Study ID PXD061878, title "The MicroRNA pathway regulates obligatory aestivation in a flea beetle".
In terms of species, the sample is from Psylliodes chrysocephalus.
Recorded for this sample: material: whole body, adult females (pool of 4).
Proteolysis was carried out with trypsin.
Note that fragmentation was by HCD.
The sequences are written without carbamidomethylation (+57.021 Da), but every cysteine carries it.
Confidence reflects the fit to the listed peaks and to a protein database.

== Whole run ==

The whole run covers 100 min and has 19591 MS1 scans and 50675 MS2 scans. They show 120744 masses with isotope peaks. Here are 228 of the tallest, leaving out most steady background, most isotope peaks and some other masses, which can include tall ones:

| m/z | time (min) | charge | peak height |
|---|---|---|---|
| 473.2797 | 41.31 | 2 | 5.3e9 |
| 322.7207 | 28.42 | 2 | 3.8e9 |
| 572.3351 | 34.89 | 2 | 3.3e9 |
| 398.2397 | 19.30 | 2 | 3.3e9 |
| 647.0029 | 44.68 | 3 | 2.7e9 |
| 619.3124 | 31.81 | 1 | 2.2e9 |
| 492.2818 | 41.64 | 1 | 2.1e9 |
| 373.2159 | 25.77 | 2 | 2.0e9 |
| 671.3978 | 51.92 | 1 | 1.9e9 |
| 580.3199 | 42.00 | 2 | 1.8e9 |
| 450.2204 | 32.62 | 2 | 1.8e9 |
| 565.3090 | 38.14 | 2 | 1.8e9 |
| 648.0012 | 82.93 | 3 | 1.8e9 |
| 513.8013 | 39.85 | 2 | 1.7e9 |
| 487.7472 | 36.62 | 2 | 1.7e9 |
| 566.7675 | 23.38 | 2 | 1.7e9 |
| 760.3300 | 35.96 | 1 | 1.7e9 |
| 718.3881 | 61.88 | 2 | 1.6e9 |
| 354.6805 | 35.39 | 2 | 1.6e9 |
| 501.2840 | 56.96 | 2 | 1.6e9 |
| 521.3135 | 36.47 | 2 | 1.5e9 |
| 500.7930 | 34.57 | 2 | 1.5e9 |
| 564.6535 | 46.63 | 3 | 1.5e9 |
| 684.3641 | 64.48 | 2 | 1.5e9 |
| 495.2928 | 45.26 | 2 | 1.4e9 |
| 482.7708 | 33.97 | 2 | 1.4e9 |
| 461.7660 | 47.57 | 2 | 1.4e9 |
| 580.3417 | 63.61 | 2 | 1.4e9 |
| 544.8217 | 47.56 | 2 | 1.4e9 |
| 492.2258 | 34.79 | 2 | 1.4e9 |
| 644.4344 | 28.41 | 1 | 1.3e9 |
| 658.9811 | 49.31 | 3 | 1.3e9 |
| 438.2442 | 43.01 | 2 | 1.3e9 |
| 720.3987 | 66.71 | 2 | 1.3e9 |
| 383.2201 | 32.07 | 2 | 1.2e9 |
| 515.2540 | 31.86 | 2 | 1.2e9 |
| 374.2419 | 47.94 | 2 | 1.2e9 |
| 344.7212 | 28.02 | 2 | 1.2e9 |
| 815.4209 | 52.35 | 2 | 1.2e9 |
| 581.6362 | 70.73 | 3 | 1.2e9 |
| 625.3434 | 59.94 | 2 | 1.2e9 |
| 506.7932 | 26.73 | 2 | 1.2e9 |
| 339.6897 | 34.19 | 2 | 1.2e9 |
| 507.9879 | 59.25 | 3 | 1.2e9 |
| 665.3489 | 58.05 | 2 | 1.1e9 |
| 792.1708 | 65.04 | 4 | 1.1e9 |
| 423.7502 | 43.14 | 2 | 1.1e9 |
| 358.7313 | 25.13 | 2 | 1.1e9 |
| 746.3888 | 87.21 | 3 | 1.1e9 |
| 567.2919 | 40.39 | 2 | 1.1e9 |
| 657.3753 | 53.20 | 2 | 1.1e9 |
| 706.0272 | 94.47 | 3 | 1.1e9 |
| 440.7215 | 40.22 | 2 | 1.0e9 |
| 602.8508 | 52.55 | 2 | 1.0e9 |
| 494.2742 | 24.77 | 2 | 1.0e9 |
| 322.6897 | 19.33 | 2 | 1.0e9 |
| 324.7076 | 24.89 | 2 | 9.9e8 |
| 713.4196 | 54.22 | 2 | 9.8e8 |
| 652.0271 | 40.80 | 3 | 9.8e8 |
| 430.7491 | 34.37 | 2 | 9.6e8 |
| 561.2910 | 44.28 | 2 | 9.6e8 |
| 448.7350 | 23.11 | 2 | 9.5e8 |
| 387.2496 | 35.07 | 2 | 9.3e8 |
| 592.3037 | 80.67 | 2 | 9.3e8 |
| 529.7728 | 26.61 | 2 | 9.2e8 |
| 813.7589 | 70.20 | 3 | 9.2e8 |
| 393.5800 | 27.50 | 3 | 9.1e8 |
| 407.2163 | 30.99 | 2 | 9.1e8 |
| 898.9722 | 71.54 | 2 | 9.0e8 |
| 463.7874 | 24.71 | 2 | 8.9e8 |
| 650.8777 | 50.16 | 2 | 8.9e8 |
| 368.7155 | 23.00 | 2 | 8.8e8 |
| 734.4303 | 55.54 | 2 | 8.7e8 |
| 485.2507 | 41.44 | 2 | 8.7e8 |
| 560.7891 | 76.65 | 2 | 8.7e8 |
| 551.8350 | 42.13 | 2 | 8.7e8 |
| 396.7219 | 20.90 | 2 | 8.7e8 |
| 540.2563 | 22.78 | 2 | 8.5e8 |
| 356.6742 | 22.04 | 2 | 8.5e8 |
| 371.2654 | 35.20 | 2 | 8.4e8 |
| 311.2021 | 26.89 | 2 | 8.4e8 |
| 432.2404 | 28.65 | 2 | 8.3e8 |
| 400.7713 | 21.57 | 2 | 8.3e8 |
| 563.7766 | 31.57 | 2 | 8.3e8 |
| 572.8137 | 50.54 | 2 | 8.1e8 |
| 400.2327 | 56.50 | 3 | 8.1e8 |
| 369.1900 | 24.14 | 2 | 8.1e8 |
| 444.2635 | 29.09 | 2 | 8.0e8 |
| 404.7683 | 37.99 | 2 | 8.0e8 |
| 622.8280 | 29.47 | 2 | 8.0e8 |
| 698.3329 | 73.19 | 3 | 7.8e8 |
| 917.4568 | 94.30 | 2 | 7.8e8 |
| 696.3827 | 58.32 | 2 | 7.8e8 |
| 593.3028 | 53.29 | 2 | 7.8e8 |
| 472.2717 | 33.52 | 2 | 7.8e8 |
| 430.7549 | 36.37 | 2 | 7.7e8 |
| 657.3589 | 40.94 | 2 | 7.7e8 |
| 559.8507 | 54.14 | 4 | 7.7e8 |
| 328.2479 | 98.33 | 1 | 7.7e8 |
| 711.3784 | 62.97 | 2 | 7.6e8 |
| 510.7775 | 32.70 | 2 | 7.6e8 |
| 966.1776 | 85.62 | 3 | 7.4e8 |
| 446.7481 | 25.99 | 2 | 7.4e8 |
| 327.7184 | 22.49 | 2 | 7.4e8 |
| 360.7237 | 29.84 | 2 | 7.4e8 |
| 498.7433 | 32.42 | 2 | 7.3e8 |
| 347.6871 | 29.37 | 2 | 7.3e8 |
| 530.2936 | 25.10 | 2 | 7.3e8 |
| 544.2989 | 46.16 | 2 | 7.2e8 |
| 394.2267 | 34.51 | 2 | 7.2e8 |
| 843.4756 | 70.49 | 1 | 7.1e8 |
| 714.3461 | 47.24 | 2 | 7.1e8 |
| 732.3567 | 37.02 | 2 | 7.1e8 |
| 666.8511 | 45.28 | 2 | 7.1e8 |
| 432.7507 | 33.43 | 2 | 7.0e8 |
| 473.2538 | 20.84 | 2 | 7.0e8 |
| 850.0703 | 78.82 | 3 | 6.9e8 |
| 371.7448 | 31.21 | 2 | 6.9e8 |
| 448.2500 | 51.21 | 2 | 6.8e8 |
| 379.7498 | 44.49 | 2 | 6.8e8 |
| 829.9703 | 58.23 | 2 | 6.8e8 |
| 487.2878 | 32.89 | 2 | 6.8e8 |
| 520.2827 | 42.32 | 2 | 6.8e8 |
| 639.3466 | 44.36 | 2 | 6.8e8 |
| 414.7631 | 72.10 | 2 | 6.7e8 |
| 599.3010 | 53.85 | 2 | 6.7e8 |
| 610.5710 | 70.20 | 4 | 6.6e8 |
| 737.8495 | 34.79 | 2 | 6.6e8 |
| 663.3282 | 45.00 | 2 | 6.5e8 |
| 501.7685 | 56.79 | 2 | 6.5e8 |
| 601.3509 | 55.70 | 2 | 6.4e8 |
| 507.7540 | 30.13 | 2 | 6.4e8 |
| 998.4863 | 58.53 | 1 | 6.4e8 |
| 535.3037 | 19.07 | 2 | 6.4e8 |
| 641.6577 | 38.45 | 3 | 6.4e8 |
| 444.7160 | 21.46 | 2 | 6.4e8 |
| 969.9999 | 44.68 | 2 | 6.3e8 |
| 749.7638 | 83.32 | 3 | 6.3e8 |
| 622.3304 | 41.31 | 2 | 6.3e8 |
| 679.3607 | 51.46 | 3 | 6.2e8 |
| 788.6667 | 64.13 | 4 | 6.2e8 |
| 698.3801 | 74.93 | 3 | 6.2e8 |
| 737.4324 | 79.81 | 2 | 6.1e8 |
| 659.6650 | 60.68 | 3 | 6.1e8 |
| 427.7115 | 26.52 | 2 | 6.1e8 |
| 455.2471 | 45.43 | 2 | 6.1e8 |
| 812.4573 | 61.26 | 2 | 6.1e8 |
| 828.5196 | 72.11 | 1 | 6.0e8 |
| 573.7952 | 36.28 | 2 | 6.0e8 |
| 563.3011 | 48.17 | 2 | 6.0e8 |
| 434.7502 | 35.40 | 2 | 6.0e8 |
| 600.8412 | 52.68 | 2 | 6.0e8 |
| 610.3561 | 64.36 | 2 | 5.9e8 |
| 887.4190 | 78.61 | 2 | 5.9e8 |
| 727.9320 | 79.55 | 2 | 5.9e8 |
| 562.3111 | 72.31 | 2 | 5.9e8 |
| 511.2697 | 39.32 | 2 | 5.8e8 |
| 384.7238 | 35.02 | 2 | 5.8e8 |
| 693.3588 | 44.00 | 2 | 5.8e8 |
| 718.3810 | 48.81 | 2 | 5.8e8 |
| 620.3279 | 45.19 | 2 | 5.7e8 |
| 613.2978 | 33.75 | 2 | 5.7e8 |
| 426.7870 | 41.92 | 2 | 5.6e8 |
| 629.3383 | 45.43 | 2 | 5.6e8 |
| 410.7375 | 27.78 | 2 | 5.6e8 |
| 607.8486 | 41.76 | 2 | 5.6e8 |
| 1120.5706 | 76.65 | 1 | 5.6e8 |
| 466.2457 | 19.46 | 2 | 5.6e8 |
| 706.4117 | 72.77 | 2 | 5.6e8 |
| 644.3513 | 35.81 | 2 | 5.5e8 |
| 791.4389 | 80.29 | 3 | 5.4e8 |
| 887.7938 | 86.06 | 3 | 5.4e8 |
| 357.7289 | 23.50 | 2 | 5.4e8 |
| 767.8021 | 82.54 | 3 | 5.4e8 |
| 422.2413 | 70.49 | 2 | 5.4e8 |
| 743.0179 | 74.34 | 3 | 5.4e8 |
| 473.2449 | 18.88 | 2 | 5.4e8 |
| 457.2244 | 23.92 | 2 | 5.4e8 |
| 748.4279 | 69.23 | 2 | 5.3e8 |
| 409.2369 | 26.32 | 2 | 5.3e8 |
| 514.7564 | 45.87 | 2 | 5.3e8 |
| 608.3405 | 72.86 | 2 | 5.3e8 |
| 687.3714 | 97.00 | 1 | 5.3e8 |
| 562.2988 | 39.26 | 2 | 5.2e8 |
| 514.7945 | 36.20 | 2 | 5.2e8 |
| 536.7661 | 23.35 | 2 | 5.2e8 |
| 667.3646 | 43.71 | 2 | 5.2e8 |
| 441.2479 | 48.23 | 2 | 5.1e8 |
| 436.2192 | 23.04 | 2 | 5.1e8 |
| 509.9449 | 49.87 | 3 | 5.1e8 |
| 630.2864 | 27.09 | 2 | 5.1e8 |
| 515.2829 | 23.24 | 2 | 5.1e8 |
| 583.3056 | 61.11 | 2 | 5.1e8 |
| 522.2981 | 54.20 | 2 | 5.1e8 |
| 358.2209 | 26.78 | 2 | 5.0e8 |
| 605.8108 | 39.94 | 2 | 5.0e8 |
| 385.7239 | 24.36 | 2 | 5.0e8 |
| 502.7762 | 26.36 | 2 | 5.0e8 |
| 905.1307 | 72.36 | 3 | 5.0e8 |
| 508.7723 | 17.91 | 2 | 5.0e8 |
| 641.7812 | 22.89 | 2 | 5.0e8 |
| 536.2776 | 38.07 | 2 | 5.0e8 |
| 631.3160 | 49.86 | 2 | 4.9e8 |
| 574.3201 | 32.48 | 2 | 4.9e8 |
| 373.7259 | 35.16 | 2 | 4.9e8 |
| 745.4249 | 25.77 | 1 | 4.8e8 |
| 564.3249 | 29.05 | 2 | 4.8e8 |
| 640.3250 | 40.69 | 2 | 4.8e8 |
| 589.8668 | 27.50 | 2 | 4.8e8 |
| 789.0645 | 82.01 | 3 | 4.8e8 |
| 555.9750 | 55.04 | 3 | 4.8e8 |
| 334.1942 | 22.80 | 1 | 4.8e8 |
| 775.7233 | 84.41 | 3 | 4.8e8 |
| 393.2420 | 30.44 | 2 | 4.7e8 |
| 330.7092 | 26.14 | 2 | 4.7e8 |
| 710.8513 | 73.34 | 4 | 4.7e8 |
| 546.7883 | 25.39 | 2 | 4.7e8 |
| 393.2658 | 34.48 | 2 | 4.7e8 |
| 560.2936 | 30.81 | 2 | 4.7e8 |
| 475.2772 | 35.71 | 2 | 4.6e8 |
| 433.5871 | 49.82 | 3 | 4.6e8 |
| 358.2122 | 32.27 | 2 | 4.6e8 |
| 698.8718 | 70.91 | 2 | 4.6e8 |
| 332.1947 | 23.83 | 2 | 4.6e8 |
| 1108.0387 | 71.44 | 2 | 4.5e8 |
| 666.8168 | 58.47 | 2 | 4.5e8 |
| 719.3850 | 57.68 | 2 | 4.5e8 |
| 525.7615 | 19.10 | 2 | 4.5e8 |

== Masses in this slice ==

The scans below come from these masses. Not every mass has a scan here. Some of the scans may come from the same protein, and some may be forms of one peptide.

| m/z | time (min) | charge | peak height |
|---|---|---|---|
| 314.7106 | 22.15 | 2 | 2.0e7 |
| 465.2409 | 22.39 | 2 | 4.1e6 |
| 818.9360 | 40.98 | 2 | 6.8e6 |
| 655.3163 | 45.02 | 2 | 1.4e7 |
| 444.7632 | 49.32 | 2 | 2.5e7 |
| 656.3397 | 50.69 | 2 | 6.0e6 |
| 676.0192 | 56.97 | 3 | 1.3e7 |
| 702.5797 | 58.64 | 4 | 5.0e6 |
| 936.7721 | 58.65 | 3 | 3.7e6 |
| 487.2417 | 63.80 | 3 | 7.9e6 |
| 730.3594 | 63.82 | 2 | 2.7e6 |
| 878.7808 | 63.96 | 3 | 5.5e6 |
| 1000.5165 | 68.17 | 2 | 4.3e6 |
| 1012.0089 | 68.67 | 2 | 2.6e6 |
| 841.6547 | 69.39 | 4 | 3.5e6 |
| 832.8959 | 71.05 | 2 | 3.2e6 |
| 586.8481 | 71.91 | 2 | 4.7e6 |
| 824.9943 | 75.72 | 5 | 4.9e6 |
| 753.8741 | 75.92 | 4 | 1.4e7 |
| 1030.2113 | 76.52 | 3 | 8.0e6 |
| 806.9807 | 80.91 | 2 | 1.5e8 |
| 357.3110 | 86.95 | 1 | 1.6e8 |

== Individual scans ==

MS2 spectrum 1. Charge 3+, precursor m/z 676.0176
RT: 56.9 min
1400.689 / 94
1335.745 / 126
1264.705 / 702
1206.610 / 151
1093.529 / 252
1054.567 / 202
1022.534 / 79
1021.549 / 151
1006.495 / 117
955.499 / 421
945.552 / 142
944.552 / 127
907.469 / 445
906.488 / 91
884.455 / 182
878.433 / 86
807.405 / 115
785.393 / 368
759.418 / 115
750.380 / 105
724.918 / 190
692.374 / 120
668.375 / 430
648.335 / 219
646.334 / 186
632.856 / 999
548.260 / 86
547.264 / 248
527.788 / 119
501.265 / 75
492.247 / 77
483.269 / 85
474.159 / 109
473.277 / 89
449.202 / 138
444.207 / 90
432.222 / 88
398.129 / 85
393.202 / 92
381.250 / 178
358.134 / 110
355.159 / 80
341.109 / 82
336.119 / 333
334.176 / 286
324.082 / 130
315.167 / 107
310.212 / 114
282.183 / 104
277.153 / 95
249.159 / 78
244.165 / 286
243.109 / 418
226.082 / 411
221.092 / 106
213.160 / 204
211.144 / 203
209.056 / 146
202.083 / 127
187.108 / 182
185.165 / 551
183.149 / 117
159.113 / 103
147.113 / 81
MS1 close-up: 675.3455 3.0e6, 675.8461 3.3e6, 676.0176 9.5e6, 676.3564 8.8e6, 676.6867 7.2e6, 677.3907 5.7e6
Peptide: NQDGYLAPLVAVHFEQPK
Est. probability: 99%
Protein: Sodium/potassium-transporting ATPase subunit beta-2 (PSYICH_LOCUS624, A0A9P0CGP9)
Fragment annotation: y1 at 147.113; y2 at 244.165; y4 at 501.265; y5 at 648.335; y6 at 785.393; y6^2 at 393.202; y7 at 884.455; y8 at 955.499; y9 at 1054.567; y9^2 at 527.788; y11 at 1264.705; y11^2 at 632.856; y12 at 1335.745; y12^2 at 668.375; y13^2 at 724.918; b2 at 243.109; b3 at 358.134; b2-NH3 at 226.082; b3-NH3 at 341.109; b4-NH3 at 398.129; internal PL-CO at 183.149; internal PL at 211.144; internal GY at 221.092; internal YL-CO at 249.159; internal YL at 277.153; internal LAP at 282.183; internal PLV at 310.212; internal GYL at 334.176; internal DGY at 336.119; internal EQP at 355.159; internal APLV at 381.250; internal DGYL at 449.202
Likely co-fragmented peptide: LVSNIVGHLSGAADFIQER/3 at m/z 676.03, with b2 at 213.160; y3 at 432.222; y5 at 692.374; y6 at 807.405; y7 at 878.433; y9 at 1006.495; y10 at 1093.529; y11 at 1206.610; y13 at 1400.689

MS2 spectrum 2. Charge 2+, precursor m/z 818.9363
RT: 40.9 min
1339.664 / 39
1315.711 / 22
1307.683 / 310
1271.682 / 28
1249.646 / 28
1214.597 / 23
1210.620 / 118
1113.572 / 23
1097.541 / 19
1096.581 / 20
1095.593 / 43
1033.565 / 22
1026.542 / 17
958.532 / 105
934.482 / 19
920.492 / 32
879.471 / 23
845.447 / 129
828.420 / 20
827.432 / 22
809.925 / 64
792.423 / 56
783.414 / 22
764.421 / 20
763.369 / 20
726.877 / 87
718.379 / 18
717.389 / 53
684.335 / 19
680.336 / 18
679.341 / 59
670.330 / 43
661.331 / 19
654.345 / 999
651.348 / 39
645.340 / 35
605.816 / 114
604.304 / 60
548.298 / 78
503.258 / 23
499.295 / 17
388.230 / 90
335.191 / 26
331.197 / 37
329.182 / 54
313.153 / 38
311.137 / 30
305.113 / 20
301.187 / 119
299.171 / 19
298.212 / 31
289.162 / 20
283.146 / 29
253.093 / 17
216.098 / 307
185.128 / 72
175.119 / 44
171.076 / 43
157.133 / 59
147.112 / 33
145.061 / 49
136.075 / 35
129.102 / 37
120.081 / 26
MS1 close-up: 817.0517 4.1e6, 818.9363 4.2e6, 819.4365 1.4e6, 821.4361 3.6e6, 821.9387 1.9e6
Peptide: ALLEDHLQITDVNR
Est. probability: 99%
Protein: Aminopeptidase (PSYICH_LOCUS13105, A0A9P0D703)
Fragment annotation: y1 at 175.119; y2 at 289.162; y3 at 388.230; y4 at 503.258; y5 at 604.304; y6 at 717.389; y7 at 845.447; y8 at 958.532; y9 at 1095.593; y9^2 at 548.298; y10 at 1210.620; y10^2 at 605.816; y11 at 1339.664; y11^2 at 670.330; y12^2 at 726.877; y13^2 at 783.414; b2 at 185.128; b3 at 298.212; b6 at 679.341; b7 at 792.423; b8 at 920.492; b9 at 1033.565; b11 at 1249.646; y7-H2O at 827.432; y7-NH3 at 828.420; b6-H2O at 661.331; a2 at 157.133; a6 at 651.348; precursor-H2O^2 at 809.925
Likely co-fragmented peptide: SGAIPPSFTTTIQSTK/2 at m/z 818.44, with b2 at 145.061; y1 at 147.112; b3 at 216.098; b4 at 329.182; y3 at 335.191; y9 at 1026.542; y10 at 1113.572; y12 at 1307.683

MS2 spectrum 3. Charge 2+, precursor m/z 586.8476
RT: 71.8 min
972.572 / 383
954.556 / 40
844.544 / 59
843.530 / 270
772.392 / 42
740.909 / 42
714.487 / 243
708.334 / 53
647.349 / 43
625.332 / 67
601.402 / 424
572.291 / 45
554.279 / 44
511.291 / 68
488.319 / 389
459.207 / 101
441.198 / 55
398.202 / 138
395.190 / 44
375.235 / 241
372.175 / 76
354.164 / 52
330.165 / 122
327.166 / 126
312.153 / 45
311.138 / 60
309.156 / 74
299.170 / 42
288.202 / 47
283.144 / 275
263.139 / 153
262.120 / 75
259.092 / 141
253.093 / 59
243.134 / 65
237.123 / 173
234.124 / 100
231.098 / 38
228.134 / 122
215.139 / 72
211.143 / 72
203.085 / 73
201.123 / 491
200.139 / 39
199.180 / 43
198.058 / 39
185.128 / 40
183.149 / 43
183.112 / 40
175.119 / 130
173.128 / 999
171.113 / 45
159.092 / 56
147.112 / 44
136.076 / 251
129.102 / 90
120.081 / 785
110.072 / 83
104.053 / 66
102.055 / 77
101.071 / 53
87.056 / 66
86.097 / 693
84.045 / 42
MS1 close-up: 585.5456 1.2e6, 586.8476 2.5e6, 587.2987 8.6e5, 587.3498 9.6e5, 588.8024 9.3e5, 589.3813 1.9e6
Peptide: SLEELIISLR
Est. probability: 99%
Protein: 3-hydroxyisobutyryl-CoA hydrolase, mitochondrial (PSYICH_LOCUS9316, A0A9P0CYV3)
Fragment annotation: y1 at 175.119; y2 at 288.202; y3 at 375.235; y4 at 488.319; y5 at 601.402; y6 at 714.487; y7 at 843.530; y8 at 972.572; b2 at 201.123; b3 at 330.165; b4 at 459.207; b5 at 572.291; y8-H2O at 954.556; b2-H2O at 183.112; b3-H2O at 312.153; b4-H2O at 441.198; b5-H2O at 554.279; a2 at 173.128; internal LE-CO at 215.139; internal EE-CO at 231.098; internal LE at 243.134; internal EE at 259.092; internal LEE-H2O at 354.164; internal LEE at 372.175; imm E-H2O at 84.045; imm L/I at 86.097; imm E at 102.055

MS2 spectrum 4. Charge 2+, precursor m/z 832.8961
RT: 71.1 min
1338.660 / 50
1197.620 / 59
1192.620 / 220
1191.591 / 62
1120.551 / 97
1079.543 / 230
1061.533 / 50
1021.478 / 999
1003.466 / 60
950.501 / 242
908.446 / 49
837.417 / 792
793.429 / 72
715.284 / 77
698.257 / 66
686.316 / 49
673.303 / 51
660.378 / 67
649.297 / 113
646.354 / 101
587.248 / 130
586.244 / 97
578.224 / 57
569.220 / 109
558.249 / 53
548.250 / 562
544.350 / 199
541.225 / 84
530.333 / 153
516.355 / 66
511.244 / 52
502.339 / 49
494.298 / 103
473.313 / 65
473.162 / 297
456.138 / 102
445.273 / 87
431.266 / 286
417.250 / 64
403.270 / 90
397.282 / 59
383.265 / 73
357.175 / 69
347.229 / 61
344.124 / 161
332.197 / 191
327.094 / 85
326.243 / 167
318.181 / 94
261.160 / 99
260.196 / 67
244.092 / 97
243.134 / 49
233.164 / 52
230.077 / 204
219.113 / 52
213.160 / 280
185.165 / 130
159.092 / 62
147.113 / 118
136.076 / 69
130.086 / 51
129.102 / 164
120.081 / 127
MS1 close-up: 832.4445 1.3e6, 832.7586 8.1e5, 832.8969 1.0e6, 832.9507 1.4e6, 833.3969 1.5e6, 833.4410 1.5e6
Peptide: NDNELEIPMDFSIK
Est. probability: 99%
Protein: eIF-4F 25 kDa subunit (PSYICH_LOCUS13411, A0A9P0GLV0)
Fragment annotation: y1 at 147.113; y2 at 260.196; y3 at 347.229; y4 at 494.298; y7 at 837.417; y8 at 950.501; y9 at 1079.543; y10 at 1192.620; b2 at 230.077; b3 at 344.124; b4 at 473.162; b5 at 586.244; b6 at 715.284; y1-H2O at 129.102; y1-NH3 at 130.086; y9-H2O at 1061.533; b3-NH3 at 327.094; b4-NH3 at 456.138; b5-NH3 at 569.220; b6-NH3 at 698.257; a5 at 558.249; internal NEL at 357.175; internal PMDFS at 578.224; imm F at 120.081
Likely co-fragmented peptide: VILFAVPGAFTPGCSK/2 at m/z 832.45, with b2 at 213.160; b3 at 326.243; b4 at 473.313; b5 at 544.350; y5 at 548.250; y6 at 649.297; y10 at 1021.478; y11 at 1120.551

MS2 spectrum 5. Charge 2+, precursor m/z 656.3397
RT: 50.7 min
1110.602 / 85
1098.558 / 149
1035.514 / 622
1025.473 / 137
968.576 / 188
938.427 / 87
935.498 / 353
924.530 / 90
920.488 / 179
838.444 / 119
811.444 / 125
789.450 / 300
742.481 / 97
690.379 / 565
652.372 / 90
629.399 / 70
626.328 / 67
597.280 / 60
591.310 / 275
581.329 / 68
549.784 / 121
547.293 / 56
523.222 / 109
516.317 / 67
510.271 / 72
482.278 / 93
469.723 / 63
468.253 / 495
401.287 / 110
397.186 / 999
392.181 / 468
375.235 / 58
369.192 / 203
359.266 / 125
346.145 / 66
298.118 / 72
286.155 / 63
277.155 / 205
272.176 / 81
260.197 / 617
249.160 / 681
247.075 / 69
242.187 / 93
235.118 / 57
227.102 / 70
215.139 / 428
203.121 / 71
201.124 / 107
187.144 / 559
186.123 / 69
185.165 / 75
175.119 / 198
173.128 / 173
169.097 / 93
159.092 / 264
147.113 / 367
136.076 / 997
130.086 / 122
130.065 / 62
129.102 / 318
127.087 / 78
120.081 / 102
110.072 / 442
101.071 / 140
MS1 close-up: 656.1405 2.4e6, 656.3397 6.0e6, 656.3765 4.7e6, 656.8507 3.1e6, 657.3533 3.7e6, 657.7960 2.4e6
Peptide: YLDMVVSESLR
Est. probability: 90%
Protein: Cytochrome P450 (PSYICH_LOCUS13628, A0A9P0D8Q3)
Fragment annotation: y1 at 175.119; y3 at 375.235; y5 at 591.310; y6 at 690.379; y7 at 789.450; y8 at 920.488; y9 at 1035.514; b2 at 277.155; b3 at 392.181; b4 at 523.222; a2 at 249.160; internal DMV at 346.145; imm Y at 136.076

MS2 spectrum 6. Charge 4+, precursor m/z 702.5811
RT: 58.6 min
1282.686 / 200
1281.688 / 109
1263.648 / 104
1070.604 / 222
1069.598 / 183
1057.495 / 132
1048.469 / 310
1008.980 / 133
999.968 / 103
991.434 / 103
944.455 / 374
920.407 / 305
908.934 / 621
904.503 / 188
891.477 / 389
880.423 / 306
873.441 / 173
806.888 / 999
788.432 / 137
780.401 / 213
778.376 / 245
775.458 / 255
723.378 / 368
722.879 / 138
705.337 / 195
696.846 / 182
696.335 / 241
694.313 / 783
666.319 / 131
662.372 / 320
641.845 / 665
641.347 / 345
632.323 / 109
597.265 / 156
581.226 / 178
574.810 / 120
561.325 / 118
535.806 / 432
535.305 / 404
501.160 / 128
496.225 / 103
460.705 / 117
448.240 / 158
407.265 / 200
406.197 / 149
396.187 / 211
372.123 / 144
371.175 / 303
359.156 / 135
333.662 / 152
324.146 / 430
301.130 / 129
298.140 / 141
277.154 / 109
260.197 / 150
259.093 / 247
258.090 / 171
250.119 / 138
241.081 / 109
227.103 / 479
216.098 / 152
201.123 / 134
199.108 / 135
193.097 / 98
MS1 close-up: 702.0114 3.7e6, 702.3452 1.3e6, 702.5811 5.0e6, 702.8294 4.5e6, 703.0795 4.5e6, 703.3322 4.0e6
Peptide: WHPCLPEAGFGYEDEKGGPCIFLK
Est. probability: 99%
Protein: Sodium/potassium-transporting ATPase subunit beta-2 (PSYICH_LOCUS624, A0A9P0CGP9)
Fragment annotation: y2 at 260.197; y3 at 407.265; y8 at 891.477; y10^2 at 574.810; y11 at 1263.648; y11^2 at 632.323; y12^2 at 696.846; y13^2 at 778.376; y14^2 at 806.888; y15^2 at 880.423; y16^2 at 908.934; y17^2 at 944.455; y18^2 at 1008.980; y19^2 at 1057.495; y19^3 at 705.337; b2 at 324.146; b4 at 581.226; b5 at 694.313; b6^2 at 396.187; b7 at 920.407; b7^2 at 460.705; b8^2 at 496.225; b9 at 1048.469; y18-H2O^2 at 999.968; a5 at 666.319; internal PE-CO at 199.108; internal PE at 227.103; internal PC at 258.090; internal PEA at 298.140; internal PCL at 371.175

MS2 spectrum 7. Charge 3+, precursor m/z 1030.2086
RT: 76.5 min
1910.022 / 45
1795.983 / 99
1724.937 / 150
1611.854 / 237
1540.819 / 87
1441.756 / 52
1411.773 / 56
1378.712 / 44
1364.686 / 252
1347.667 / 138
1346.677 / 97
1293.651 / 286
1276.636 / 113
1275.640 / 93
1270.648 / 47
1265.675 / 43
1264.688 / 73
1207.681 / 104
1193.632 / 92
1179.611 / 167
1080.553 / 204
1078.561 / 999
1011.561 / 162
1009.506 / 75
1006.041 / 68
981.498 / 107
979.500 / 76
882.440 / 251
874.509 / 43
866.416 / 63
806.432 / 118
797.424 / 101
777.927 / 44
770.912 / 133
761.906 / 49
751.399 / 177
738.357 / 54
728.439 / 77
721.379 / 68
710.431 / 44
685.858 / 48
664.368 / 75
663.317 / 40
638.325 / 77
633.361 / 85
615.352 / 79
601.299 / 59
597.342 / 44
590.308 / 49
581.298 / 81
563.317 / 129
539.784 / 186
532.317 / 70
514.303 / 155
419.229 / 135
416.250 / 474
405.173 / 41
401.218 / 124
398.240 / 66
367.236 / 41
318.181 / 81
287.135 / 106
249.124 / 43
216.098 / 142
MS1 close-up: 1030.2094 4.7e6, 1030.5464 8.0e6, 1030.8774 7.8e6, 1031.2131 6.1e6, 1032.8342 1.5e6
Peptide: AVFTLTLQHPVGFEAIANTPVMSTFPTAK
Est. probability: 99%
Protein: Aminopeptidase (PSYICH_LOCUS13105, A0A9P0D703)
Fragment annotation: y4 at 416.250; y5 at 563.317; y6 at 664.368; y7 at 751.399; y8 at 882.440; y9 at 981.498; y10 at 1078.561; y10^2 at 539.784; y11 at 1179.611; y11^2 at 590.308; y12 at 1293.651; y13 at 1364.686; b3 at 318.181; b4 at 419.229; b5 at 532.317; b6 at 633.361; b8 at 874.509; b9 at 1011.561; b11 at 1207.681; b13 at 1411.773; b14 at 1540.819; b14^2 at 770.912; b15 at 1611.854; b15^2 at 806.432; b16 at 1724.937; b17 at 1795.983; b18 at 1910.022; b19^2 at 1006.041; y4-H2O at 398.240; y11-H2O^2 at 581.298; y12-H2O at 1275.640; y12-NH3 at 1276.636; y12-H2O^2 at 638.325; y13-H2O at 1346.677; y13-NH3 at 1347.667; y24-NH3^2 at 1270.648; b4-H2O at 401.218; b5-H2O at 514.303; b6-H2O at 615.352; b7-H2O at 728.439; b14-H2O^2 at 761.906; b15-H2O^2 at 797.424; internal NT at 216.098; internal FT at 249.124; internal ANT at 287.135; internal PVGFEA at 601.299; internal PVMSTF at 663.317

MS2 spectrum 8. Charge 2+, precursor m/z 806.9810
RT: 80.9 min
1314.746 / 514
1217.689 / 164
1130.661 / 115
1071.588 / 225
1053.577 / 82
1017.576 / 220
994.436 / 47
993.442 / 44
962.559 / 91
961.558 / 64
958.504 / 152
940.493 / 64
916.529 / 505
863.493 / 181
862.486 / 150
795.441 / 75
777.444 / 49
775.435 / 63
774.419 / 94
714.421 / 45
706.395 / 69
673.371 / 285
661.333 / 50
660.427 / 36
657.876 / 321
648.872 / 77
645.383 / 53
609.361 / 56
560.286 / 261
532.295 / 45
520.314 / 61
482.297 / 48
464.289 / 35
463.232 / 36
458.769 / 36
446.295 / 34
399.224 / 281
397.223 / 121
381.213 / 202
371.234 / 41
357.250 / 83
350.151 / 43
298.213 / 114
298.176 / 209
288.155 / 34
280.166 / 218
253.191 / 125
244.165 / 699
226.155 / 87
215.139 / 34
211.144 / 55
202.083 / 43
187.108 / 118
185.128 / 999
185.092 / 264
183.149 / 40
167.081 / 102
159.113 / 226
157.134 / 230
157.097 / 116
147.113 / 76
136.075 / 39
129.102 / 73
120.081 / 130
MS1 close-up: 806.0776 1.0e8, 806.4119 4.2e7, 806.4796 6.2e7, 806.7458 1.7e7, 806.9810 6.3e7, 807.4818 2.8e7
Peptide: ALLPSIFLDSLLGPR selected as M+1
Est. probability: 75%
Protein: PPIase cyclophilin-type domain-containing protein (PSYICH_LOCUS6041, A0A9P0GBC7), if the peptide is right
Fragment annotation: y9 at 1017.576; y10 at 1130.661; y11 at 1217.689; y12 at 1314.746; y12^2 at 657.876; y13^2 at 714.421; b2 at 185.128; b3 at 298.213; b5 at 482.297; y12-H2O^2 at 648.872; b5-H2O at 464.289; a2 at 157.134; internal LPS-H2O at 280.166; internal LPS at 298.176; imm F at 120.081

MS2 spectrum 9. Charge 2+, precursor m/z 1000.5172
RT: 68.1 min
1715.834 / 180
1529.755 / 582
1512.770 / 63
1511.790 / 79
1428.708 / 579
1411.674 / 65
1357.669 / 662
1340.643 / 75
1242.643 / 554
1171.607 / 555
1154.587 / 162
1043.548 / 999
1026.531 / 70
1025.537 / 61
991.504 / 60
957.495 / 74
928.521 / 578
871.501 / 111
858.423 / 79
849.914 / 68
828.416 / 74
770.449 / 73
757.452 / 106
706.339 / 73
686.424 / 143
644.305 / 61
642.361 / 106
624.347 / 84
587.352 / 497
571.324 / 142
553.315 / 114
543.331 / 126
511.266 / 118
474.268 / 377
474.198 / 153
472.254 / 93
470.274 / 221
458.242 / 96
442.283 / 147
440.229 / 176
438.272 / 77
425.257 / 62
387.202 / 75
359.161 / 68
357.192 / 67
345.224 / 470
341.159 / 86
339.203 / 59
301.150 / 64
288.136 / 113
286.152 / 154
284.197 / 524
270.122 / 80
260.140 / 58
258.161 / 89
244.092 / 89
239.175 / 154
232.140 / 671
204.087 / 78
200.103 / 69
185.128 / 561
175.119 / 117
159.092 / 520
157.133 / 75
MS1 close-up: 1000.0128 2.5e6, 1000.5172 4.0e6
Peptide: IAVWTADAQN(deam)GNAVLEIGR selected as M+1
Est. probability: 90%
Protein: eIF-4F 25 kDa subunit (PSYICH_LOCUS13411, A0A9P0GLV0)
Fragment annotation: y1 at 175.119; y2 at 232.140; y3 at 345.224; y4 at 474.268; y5 at 587.352; y6 at 686.424; y7 at 757.452; y8 at 871.501; y9 at 928.521; y10 at 1043.548; y11 at 1171.607; y12 at 1242.643; y13 at 1357.669; y14 at 1428.708; y15 at 1529.755; y16 at 1715.834; y16^2 at 858.423; b2 at 185.128; b3 at 284.197; b4 at 470.274; b5 at 571.324; b6 at 642.361; y10-H2O at 1025.537; y10-NH3 at 1026.531; y11-NH3 at 1154.587; y13-NH3 at 1340.643; y14-NH3 at 1411.674; y14-NH3^2 at 706.339; y16-NH3^2 at 849.914; b5-H2O at 553.315; b6-H2O at 624.347; a2 at 157.133; a4 at 442.283; a5 at 543.331; precursor-NH3^2 at 991.504; internal AQ at 200.103; internal QN(deam) at 244.092; internal VW-CO at 258.161; internal WT-CO at 260.140; internal WT-H2O at 270.122; internal VW at 286.152; internal WT at 288.136; internal AVW at 357.192; internal VWT at 387.202; internal AVWT at 458.242; internal WTAD at 474.198; imm W at 159.092

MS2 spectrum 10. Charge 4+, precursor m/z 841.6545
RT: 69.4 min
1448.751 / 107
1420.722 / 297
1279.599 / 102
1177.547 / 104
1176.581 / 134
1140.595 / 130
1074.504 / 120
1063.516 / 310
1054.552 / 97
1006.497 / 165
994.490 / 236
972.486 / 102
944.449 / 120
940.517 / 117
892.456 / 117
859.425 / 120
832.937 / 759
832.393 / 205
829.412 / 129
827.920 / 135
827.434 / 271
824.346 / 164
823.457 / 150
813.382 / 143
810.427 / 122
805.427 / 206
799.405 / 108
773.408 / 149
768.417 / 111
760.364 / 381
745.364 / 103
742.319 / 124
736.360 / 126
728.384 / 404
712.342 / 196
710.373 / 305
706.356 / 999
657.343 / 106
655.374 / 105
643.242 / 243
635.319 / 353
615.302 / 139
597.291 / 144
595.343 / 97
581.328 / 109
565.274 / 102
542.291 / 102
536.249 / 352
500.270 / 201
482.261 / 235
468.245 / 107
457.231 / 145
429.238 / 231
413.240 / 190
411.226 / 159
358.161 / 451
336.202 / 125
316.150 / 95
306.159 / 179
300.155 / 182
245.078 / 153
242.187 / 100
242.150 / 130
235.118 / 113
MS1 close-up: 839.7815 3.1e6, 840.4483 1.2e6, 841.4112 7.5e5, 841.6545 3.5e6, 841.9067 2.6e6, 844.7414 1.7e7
Peptide: LDEVQFMLNNHTSEHFPFLGNSVAVTEMR selected as M+1
Est. probability: 90%
Protein: Importin N-terminal domain-containing protein (PSYICH_LOCUS298, A0A9P0CII1)
Fragment annotation: y2 at 306.159; y4 at 536.249; y5 at 635.319; y6 at 706.356; y7 at 805.427; y8 at 892.456; y9 at 1006.497; y10 at 1063.516; y13 at 1420.722; b3 at 358.161; b4 at 457.231; b22^2 at 1279.599; a4 at 429.238

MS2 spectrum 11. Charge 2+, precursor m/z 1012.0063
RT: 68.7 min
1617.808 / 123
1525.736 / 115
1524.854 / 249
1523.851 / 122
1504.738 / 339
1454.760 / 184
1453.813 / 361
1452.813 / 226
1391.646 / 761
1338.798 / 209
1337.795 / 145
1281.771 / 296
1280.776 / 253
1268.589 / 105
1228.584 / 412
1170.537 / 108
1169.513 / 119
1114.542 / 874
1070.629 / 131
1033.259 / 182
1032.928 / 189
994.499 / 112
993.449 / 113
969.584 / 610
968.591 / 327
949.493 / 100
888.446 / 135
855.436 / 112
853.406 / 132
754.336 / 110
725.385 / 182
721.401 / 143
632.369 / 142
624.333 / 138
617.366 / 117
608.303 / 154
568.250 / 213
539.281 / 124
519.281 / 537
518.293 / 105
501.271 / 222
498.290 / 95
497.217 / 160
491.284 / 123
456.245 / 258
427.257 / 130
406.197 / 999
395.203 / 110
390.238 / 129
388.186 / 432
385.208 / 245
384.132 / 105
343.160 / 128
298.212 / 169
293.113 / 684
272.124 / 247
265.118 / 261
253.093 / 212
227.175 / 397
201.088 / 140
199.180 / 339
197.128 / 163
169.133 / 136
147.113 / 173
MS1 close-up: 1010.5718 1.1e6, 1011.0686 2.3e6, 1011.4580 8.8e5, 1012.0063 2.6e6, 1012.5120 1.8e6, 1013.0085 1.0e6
Peptide: EYLLIYNPEYTSNLYK
Est. probability: 99%
Protein: Aminopeptidase (PSYICH_LOCUS13105, A0A9P0D703)
Fragment annotation: y1 at 147.113; y5 at 624.333; y6 at 725.385; y7 at 888.446; y9 at 1114.542; y10 at 1228.584; y11 at 1391.646; y12 at 1504.738; y13 at 1617.808; b2 at 293.113; b3 at 406.197; b4 at 519.281; b5 at 632.369; b3-H2O at 388.186; b4-H2O at 501.271; a2 at 265.118; a4 at 491.284; internal LL-CO at 199.180; internal LL at 227.175; internal YLL at 390.238
Likely co-fragmented peptide: HDMLAWVNQCLDSSFAK/2 at m/z 1011.46, with b2 at 253.093; b3 at 384.132; b4 at 497.217; y5 at 539.281; b6 at 754.336; b7 at 853.406; y11 at 1268.589

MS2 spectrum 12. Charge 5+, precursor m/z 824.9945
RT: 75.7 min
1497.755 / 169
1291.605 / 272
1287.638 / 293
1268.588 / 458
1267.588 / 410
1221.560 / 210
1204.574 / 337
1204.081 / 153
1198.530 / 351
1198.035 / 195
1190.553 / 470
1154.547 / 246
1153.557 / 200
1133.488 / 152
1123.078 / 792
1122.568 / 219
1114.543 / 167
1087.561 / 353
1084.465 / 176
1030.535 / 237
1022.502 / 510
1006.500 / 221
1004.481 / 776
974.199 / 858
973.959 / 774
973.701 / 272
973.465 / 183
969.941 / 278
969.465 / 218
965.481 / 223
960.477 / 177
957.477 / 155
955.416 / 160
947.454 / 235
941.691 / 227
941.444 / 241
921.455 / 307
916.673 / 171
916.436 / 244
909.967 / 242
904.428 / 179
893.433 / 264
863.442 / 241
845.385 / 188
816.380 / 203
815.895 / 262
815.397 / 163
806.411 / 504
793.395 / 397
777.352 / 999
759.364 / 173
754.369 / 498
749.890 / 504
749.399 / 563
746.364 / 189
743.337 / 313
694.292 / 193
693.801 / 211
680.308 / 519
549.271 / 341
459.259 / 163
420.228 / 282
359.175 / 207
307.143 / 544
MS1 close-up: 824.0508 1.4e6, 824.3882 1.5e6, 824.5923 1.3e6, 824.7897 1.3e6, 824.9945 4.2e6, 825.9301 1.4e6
Peptide: NIMVSDFDHFVNHGVYFNEEINPLSGHLFNLEDQK selected as M+2
Est. probability: 85%
Protein: Cytochrome P450 (PSYICH_LOCUS11679, A0A9P0D363)
Fragment annotation: y6 at 746.364; y7 at 893.433; y11 at 1287.638; y13 at 1497.755; y13^2 at 749.399; y14^2 at 806.411; y19^2 at 1122.568; y20^2 at 1204.081; b3 at 359.175; b19^2 at 1133.488; b20^2 at 1198.035; y19^2 isotope at 1123.078; b20^2 isotope at 1198.530; y20^2 isotope at 1204.574

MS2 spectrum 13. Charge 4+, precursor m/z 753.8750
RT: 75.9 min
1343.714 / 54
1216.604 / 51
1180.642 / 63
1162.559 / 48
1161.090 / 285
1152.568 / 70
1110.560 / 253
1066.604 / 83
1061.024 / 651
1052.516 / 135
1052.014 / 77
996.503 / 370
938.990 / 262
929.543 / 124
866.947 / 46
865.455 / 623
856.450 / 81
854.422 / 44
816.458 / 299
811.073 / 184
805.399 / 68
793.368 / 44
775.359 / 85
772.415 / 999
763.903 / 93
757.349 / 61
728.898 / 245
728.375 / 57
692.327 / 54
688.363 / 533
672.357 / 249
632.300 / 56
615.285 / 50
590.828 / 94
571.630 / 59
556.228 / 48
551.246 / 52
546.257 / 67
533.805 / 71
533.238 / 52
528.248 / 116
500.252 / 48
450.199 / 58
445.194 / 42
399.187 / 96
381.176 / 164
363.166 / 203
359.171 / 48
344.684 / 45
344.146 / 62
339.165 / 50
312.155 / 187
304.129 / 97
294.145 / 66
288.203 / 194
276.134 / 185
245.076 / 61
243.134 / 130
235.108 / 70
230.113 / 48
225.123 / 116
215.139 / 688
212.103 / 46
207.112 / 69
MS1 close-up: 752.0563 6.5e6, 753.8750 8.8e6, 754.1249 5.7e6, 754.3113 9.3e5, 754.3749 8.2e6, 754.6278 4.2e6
Peptide: EISSFQTVEDFWSLYNHIKPSSELR
Est. probability: 99%
Protein: eIF-4F 25 kDa subunit (PSYICH_LOCUS13411, A0A9P0GLV0)
Fragment annotation: y2 at 288.203; y6 at 688.363; y6^2 at 344.684; y7 at 816.458; y8 at 929.543; y9 at 1066.604; y9^2 at 533.805; y10 at 1180.642; y10^2 at 590.828; y11 at 1343.714; y11^2 at 672.357; y12^2 at 728.898; y13^2 at 772.415; y14^2 at 865.455; y15^2 at 938.990; y16^2 at 996.503; y17^2 at 1061.024; y18^2 at 1110.560; y19^2 at 1161.090; b2 at 243.134; b6 at 692.327; b7 at 793.368; y13-NH3^2 at 763.903; y14-H2O^2 at 856.450; y17-H2O^2 at 1052.014; y17-NH3^2 at 1052.516; y19-NH3^2 at 1152.568; y20-NH3^2 at 1216.604; b2-H2O at 225.123; b3-H2O at 312.155; b4-H2O at 399.187; b5-H2O at 546.257; b7-H2O at 775.359; a2 at 215.139; internal SF-CO at 207.112; internal QT-H2O at 212.103; internal QT at 230.113; internal SF at 235.108; internal ED at 245.076; internal FQ at 276.134; internal VED at 344.146; internal SFQ at 363.166; internal TVED at 445.194; internal SSFQ at 450.199

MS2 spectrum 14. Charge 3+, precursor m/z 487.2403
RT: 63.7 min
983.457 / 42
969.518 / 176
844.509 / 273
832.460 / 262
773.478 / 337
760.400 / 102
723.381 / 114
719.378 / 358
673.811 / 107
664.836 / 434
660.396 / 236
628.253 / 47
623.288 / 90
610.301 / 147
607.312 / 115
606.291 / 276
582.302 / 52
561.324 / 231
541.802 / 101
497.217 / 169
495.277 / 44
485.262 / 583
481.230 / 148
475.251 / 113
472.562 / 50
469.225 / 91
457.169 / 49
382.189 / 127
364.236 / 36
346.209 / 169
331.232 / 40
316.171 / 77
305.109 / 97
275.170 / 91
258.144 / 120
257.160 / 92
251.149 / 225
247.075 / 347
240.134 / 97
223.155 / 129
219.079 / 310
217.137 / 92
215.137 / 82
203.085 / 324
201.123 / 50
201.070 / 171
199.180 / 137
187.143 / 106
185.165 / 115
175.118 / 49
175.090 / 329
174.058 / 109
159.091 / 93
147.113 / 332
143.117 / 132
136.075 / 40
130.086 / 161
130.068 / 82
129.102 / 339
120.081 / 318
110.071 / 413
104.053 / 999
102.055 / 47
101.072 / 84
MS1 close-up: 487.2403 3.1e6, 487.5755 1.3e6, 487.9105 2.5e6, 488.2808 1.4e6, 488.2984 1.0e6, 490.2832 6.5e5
Peptide: MDMIHLLMEAQK
Est. probability: 99%
Protein: Cytochrome P450 (PSYICH_LOCUS13628, A0A9P0D8Q3)
Fragment annotation: y1 at 147.113; y2 at 275.170; y3 at 346.209; y4 at 475.251; y5 at 606.291; y6 at 719.378; y7 at 832.460; y8 at 969.518; y8^2 at 485.262; y9^2 at 541.802; y11^2 at 664.836; b2 at 247.075; b5 at 628.253; y1-H2O at 129.102; y1-NH3 at 130.086; y2-H2O at 257.160; y2-NH3 at 258.144; a2 at 219.079; internal IH-CO at 223.155; internal IH at 251.149; internal IHL at 364.236; internal MIH at 382.189; internal MIHL at 495.277; internal DMIH at 497.217; imm Q at 101.072; imm E at 102.055; imm M at 104.053; imm H at 110.071

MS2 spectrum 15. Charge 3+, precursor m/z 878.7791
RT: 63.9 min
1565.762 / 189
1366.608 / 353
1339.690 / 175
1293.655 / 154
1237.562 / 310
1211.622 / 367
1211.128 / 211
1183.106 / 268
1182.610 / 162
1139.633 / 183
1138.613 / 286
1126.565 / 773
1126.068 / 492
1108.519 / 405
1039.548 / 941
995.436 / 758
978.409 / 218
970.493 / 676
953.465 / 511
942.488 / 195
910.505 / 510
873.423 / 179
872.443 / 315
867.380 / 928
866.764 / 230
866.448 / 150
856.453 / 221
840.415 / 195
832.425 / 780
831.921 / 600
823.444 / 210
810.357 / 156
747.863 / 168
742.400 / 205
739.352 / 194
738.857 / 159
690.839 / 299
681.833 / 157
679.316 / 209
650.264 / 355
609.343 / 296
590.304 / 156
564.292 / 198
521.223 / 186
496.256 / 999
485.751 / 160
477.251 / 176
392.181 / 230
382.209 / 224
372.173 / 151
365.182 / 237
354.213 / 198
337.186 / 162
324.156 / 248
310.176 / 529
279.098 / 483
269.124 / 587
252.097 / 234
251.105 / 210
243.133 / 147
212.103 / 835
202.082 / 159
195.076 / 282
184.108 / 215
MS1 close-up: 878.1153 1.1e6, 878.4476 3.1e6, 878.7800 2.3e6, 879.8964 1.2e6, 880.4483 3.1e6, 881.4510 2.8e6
Peptide: NPGLGFRPMPPESNVESTLIWYK selected as M+2
Est. probability: 99%
Protein: Sodium/potassium-transporting ATPase subunit beta-2 (PSYICH_LOCUS624, A0A9P0CGP9)
Fragment annotation: y2 at 310.176; y3 at 496.256; y4 at 609.343; y7 at 910.505; y8 at 1039.548; y9 at 1138.613; y11 at 1339.690; y14^2 at 831.921; y19^2 at 1126.068; y20^2 at 1182.610; y21^2 at 1211.128; b2 at 212.103; b3 at 269.124; b4 at 382.209; b7 at 742.400; b9 at 970.493; b9^2 at 485.751; b13^2 at 690.839; b14^2 at 747.863; b2-NH3 at 195.076; b3-NH3 at 252.097; b4-NH3 at 365.182; b9-NH3 at 953.465; b13-H2O^2 at 681.833; b14-H2O^2 at 738.857; b14-NH3^2 at 739.352; a2 at 184.108; a4 at 354.213; precursor-NH3^3 at 872.443; internal SN at 202.082; internal PPE at 324.156; y14^2 isotope at 832.425; y19^2 isotope at 1126.565; y20^2 isotope at 1183.106; y21^2 isotope at 1211.622

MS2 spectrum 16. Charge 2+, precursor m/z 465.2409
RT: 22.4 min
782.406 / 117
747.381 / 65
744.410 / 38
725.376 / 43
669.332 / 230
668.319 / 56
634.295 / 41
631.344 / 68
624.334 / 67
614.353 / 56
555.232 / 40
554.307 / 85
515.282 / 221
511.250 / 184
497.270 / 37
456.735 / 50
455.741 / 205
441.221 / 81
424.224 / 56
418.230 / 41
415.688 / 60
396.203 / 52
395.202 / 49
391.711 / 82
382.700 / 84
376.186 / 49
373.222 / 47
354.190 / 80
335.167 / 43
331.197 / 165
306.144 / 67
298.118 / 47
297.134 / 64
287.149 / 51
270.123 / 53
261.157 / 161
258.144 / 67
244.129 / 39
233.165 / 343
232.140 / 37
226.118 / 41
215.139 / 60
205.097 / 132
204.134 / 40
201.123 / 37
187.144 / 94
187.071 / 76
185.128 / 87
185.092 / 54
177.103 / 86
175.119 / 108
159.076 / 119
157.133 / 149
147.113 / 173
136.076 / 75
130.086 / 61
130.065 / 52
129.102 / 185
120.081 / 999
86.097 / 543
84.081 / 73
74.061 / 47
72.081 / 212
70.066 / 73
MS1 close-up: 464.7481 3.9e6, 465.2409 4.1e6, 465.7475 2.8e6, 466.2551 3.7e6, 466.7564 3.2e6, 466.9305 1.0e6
Peptide: FGTISYNK
Est. probability: 99%
Protein: Aminopeptidase (PSYICH_LOCUS13105, A0A9P0D703)
Fragment annotation: y1 at 147.113; y2 at 261.157; y3 at 424.224; y4 at 511.250; y5 at 624.334; y6 at 725.376; y7 at 782.406; y7^2 at 391.711; b2 at 205.097; b3 at 306.144; b6 at 669.332; y1-H2O at 129.102; y1-NH3 at 130.086; y2-NH3 at 244.129; y6-H2O^2 at 354.190; y7-H2O^2 at 382.700; a2 at 177.103; precursor-NH3^2 at 456.735; internal GT at 159.076; internal TI-CO at 187.144; internal IS at 201.123; internal TI at 215.139; imm T at 74.061; imm K-NH3 at 84.081; imm L/I at 86.097; imm F at 120.081; imm Y at 136.076

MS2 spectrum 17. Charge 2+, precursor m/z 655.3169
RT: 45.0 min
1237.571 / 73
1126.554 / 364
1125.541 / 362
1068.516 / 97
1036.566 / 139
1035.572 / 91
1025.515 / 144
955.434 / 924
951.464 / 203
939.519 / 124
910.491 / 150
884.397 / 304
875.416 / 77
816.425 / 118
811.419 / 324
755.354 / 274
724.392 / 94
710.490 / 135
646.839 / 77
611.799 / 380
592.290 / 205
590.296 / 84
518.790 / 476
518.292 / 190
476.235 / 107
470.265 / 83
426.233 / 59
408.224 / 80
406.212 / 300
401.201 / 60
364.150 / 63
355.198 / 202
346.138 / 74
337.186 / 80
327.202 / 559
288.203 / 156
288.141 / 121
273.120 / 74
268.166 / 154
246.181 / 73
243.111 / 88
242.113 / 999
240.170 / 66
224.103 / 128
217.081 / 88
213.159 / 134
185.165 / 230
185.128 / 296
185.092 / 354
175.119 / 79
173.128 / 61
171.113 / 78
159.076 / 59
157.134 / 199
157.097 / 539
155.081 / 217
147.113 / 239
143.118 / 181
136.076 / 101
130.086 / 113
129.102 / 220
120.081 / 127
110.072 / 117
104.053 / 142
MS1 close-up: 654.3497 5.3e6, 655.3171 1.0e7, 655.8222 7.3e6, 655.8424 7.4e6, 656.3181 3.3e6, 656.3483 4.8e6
Peptide: VGMAPNSDMFLK
Est. probability: 90%
Protein: Importin N-terminal domain-containing protein (PSYICH_LOCUS298, A0A9P0CII1)
Fragment annotation: y1 at 147.113; y8 at 951.464; y8^2 at 476.235; b2 at 157.097; b3 at 288.141; y1-NH3 at 130.086; a2 at 129.102; imm M at 104.053; imm F at 120.081

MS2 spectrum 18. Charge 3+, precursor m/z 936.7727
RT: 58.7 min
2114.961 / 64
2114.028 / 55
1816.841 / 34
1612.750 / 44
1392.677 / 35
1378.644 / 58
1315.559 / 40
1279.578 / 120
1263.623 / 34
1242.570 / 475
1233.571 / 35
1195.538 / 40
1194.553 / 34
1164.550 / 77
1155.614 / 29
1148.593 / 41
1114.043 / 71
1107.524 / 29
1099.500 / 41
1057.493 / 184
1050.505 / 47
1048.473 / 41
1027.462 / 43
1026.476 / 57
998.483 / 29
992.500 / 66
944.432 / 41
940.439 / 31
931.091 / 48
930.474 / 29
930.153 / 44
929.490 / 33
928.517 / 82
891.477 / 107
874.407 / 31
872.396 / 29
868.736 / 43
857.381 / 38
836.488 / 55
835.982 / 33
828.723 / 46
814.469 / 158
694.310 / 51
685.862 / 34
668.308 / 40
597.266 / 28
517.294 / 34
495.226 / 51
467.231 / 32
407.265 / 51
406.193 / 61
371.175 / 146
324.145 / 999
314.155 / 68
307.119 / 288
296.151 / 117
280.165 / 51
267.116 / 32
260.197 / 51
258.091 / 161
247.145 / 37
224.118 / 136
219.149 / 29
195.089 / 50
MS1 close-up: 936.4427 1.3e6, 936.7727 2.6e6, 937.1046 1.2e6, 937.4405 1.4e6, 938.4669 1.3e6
Peptide: WHPCLPEAGFGYEDEKGGPCIFLK selected as M+1
Est. probability: 99%
Protein: Sodium/potassium-transporting ATPase subunit beta-2 (PSYICH_LOCUS624, A0A9P0CGP9)
Fragment annotation: y2 at 260.197; y3 at 407.265; y8 at 891.477; y10 at 1148.593; y11 at 1263.623; y12 at 1392.677; y14 at 1612.750; y16 at 1816.841; y17^2 at 944.432; y19 at 2114.028; y19^2 at 1057.493; y20^2 at 1114.043; y22^2 at 1242.570; y22^3 at 828.723; y23^3 at 874.407; b2 at 324.145; b5 at 694.310; b9 at 1048.473; b10 at 1195.538; y22-H2O^2 at 1233.571; a2 at 296.151; internal PC at 258.091; internal PCL at 371.175; internal PCLPE at 597.266; internal PCLPEA at 668.308

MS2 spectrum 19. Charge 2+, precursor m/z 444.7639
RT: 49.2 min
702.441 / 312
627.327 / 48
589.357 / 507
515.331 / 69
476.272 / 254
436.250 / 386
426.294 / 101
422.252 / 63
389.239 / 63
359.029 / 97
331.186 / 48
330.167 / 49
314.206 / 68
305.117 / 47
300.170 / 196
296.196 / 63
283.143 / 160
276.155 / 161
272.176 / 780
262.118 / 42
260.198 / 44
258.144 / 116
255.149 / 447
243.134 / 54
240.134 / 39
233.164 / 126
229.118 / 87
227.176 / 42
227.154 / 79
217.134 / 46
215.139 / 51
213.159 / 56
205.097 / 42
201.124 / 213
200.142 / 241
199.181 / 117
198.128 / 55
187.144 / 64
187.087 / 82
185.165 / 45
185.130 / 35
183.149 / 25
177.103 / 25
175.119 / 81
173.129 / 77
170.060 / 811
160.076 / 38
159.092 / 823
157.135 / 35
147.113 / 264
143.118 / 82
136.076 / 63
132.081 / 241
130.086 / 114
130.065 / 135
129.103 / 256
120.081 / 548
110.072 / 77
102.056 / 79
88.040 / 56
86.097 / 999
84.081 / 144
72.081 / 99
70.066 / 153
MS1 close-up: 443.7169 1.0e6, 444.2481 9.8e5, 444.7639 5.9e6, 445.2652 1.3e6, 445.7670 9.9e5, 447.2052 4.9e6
Peptide: WLLSLEK
Est. probability: 99%
Protein: eIF-4F 25 kDa subunit (PSYICH_LOCUS13411, A0A9P0GLV0)
Fragment annotation: y1 at 147.113; y2 at 276.155; y3 at 389.239; y4 at 476.272; y5 at 589.357; y6 at 702.441; b2 at 300.170; y1-H2O at 129.103; y1-NH3 at 130.086; y2-H2O at 258.144; a2 at 272.176; precursor-NH3^2 at 436.250; internal LS-CO at 173.129; internal LL-CO at 199.181; internal LS at 201.124; internal LE-CO at 215.139; internal LL at 227.176; internal LE at 243.134; internal LLS-H2O at 296.196; internal LLS at 314.206; internal SLE at 330.167; imm K-NH3 at 84.081; imm L/I at 86.097; imm E at 102.056; imm W at 159.092

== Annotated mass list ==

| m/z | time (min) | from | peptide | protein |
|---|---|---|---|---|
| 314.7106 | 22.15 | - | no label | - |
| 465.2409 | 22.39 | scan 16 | FGTISYNK | Aminopeptidase (A0A9P0D703) |
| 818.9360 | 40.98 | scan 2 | ALLEDHLQITDVNR | Aminopeptidase (A0A9P0D703) |
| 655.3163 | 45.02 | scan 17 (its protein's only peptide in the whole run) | VGMAPNSDMFLK | Importin N-terminal domain-containing protein (A0A9P0CII1) (rests on one peptide) |
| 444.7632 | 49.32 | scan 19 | WLLSLEK | eIF-4F 25 kDa subunit (A0A9P0GLV0) |
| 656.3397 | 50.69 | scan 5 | YLDMVVSESLR | Cytochrome P450 (A0A9P0D8Q3) |
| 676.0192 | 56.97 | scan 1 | NQDGYLAPLVAVHFEQPK | Sodium/potassium-transporting ATPase subunit beta-2 (A0A9P0CGP9) |
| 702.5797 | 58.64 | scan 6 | WHPCLPEAGFGYEDEKGGPCIFLK | Sodium/potassium-transporting ATPase subunit beta-2 (A0A9P0CGP9) |
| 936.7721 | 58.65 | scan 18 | WHPCLPEAGFGYEDEKGGPCIFLK selected as M+1 | Sodium/potassium-transporting ATPase subunit beta-2 (A0A9P0CGP9) |
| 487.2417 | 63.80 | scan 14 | MDMIHLLMEAQK | Cytochrome P450 (A0A9P0D8Q3) |
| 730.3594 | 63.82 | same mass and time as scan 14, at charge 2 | MDMIHLLMEAQK | Cytochrome P450 (A0A9P0D8Q3) |
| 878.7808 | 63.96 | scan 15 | NPGLGFRPMPPESNVESTLIWYK selected as M+2 | Sodium/potassium-transporting ATPase subunit beta-2 (A0A9P0CGP9) |
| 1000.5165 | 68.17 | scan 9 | IAVWTADAQN(deam)GNAVLEIGR selected as M+1 | eIF-4F 25 kDa subunit (A0A9P0GLV0) |
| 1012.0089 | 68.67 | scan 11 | EYLLIYNPEYTSNLYK | Aminopeptidase (A0A9P0D703) |
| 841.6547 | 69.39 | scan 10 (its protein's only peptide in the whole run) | LDEVQFMLNNHTSEHFPFLGNSVAVTEMR selected as M+1 | Importin N-terminal domain-containing protein (A0A9P0CII1) (rests on one peptide) |
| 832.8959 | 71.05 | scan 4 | NDNELEIPMDFSIK | eIF-4F 25 kDa subunit (A0A9P0GLV0) |
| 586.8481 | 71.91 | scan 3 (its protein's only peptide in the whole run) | SLEELIISLR | 3-hydroxyisobutyryl-CoA hydrolase, mitochondrial (A0A9P0CYV3) (rests on one peptide) |
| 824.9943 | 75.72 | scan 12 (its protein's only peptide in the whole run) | NIMVSDFDHFVNHGVYFNEEINPLSGHLFNLEDQK selected as M+2 | Cytochrome P450 (A0A9P0D363) (rests on one peptide) |
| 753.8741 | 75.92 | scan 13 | EISSFQTVEDFWSLYNHIKPSSELR | eIF-4F 25 kDa subunit (A0A9P0GLV0) |
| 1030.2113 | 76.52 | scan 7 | AVFTLTLQHPVGFEAIANTPVMSTFPTAK | Aminopeptidase (A0A9P0D703) |
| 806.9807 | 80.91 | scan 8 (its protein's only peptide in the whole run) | ALLPSIFLDSLLGPR selected as M+1 (uncertain) | PPIase cyclophilin-type domain-containing protein (A0A9P0GBC7), if the peptide is right (rests on one peptide) |
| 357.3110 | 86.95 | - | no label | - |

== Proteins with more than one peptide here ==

- Scans 1, 6, 15 and 18: 3 peptides of Sodium/potassium-transporting ATPase subunit beta-2 (PSYICH_LOCUS624, A0A9P0CGP9). These scans cover residues 88-110, 166-189 and 267-284 of its 318 residues.
- Scans 2, 7, 11 and 16: 4 peptides of Aminopeptidase (PSYICH_LOCUS13105, A0A9P0D703). These scans cover residues 186-214, 318-333, 425-432 and 594-607 of its 930 residues.
- Scans 4, 9, 13 and 19: 4 peptides of eIF-4F 25 kDa subunit (PSYICH_LOCUS13411, A0A9P0GLV0). These scans cover residues 17-30, 56-80, 107-113 and 156-174 of its 210 residues.
- Scans 5 and 14: 2 peptides of Cytochrome P450 (PSYICH_LOCUS13628, A0A9P0D8Q3). These scans cover residues 267-278 and 378-388 of its 529 residues.
- Scans 10 and 17: 2 peptides of Importin N-terminal domain-containing protein (PSYICH_LOCUS298, A0A9P0CII1). These scans cover residues 636-664 and 965-976 of its 1095 residues.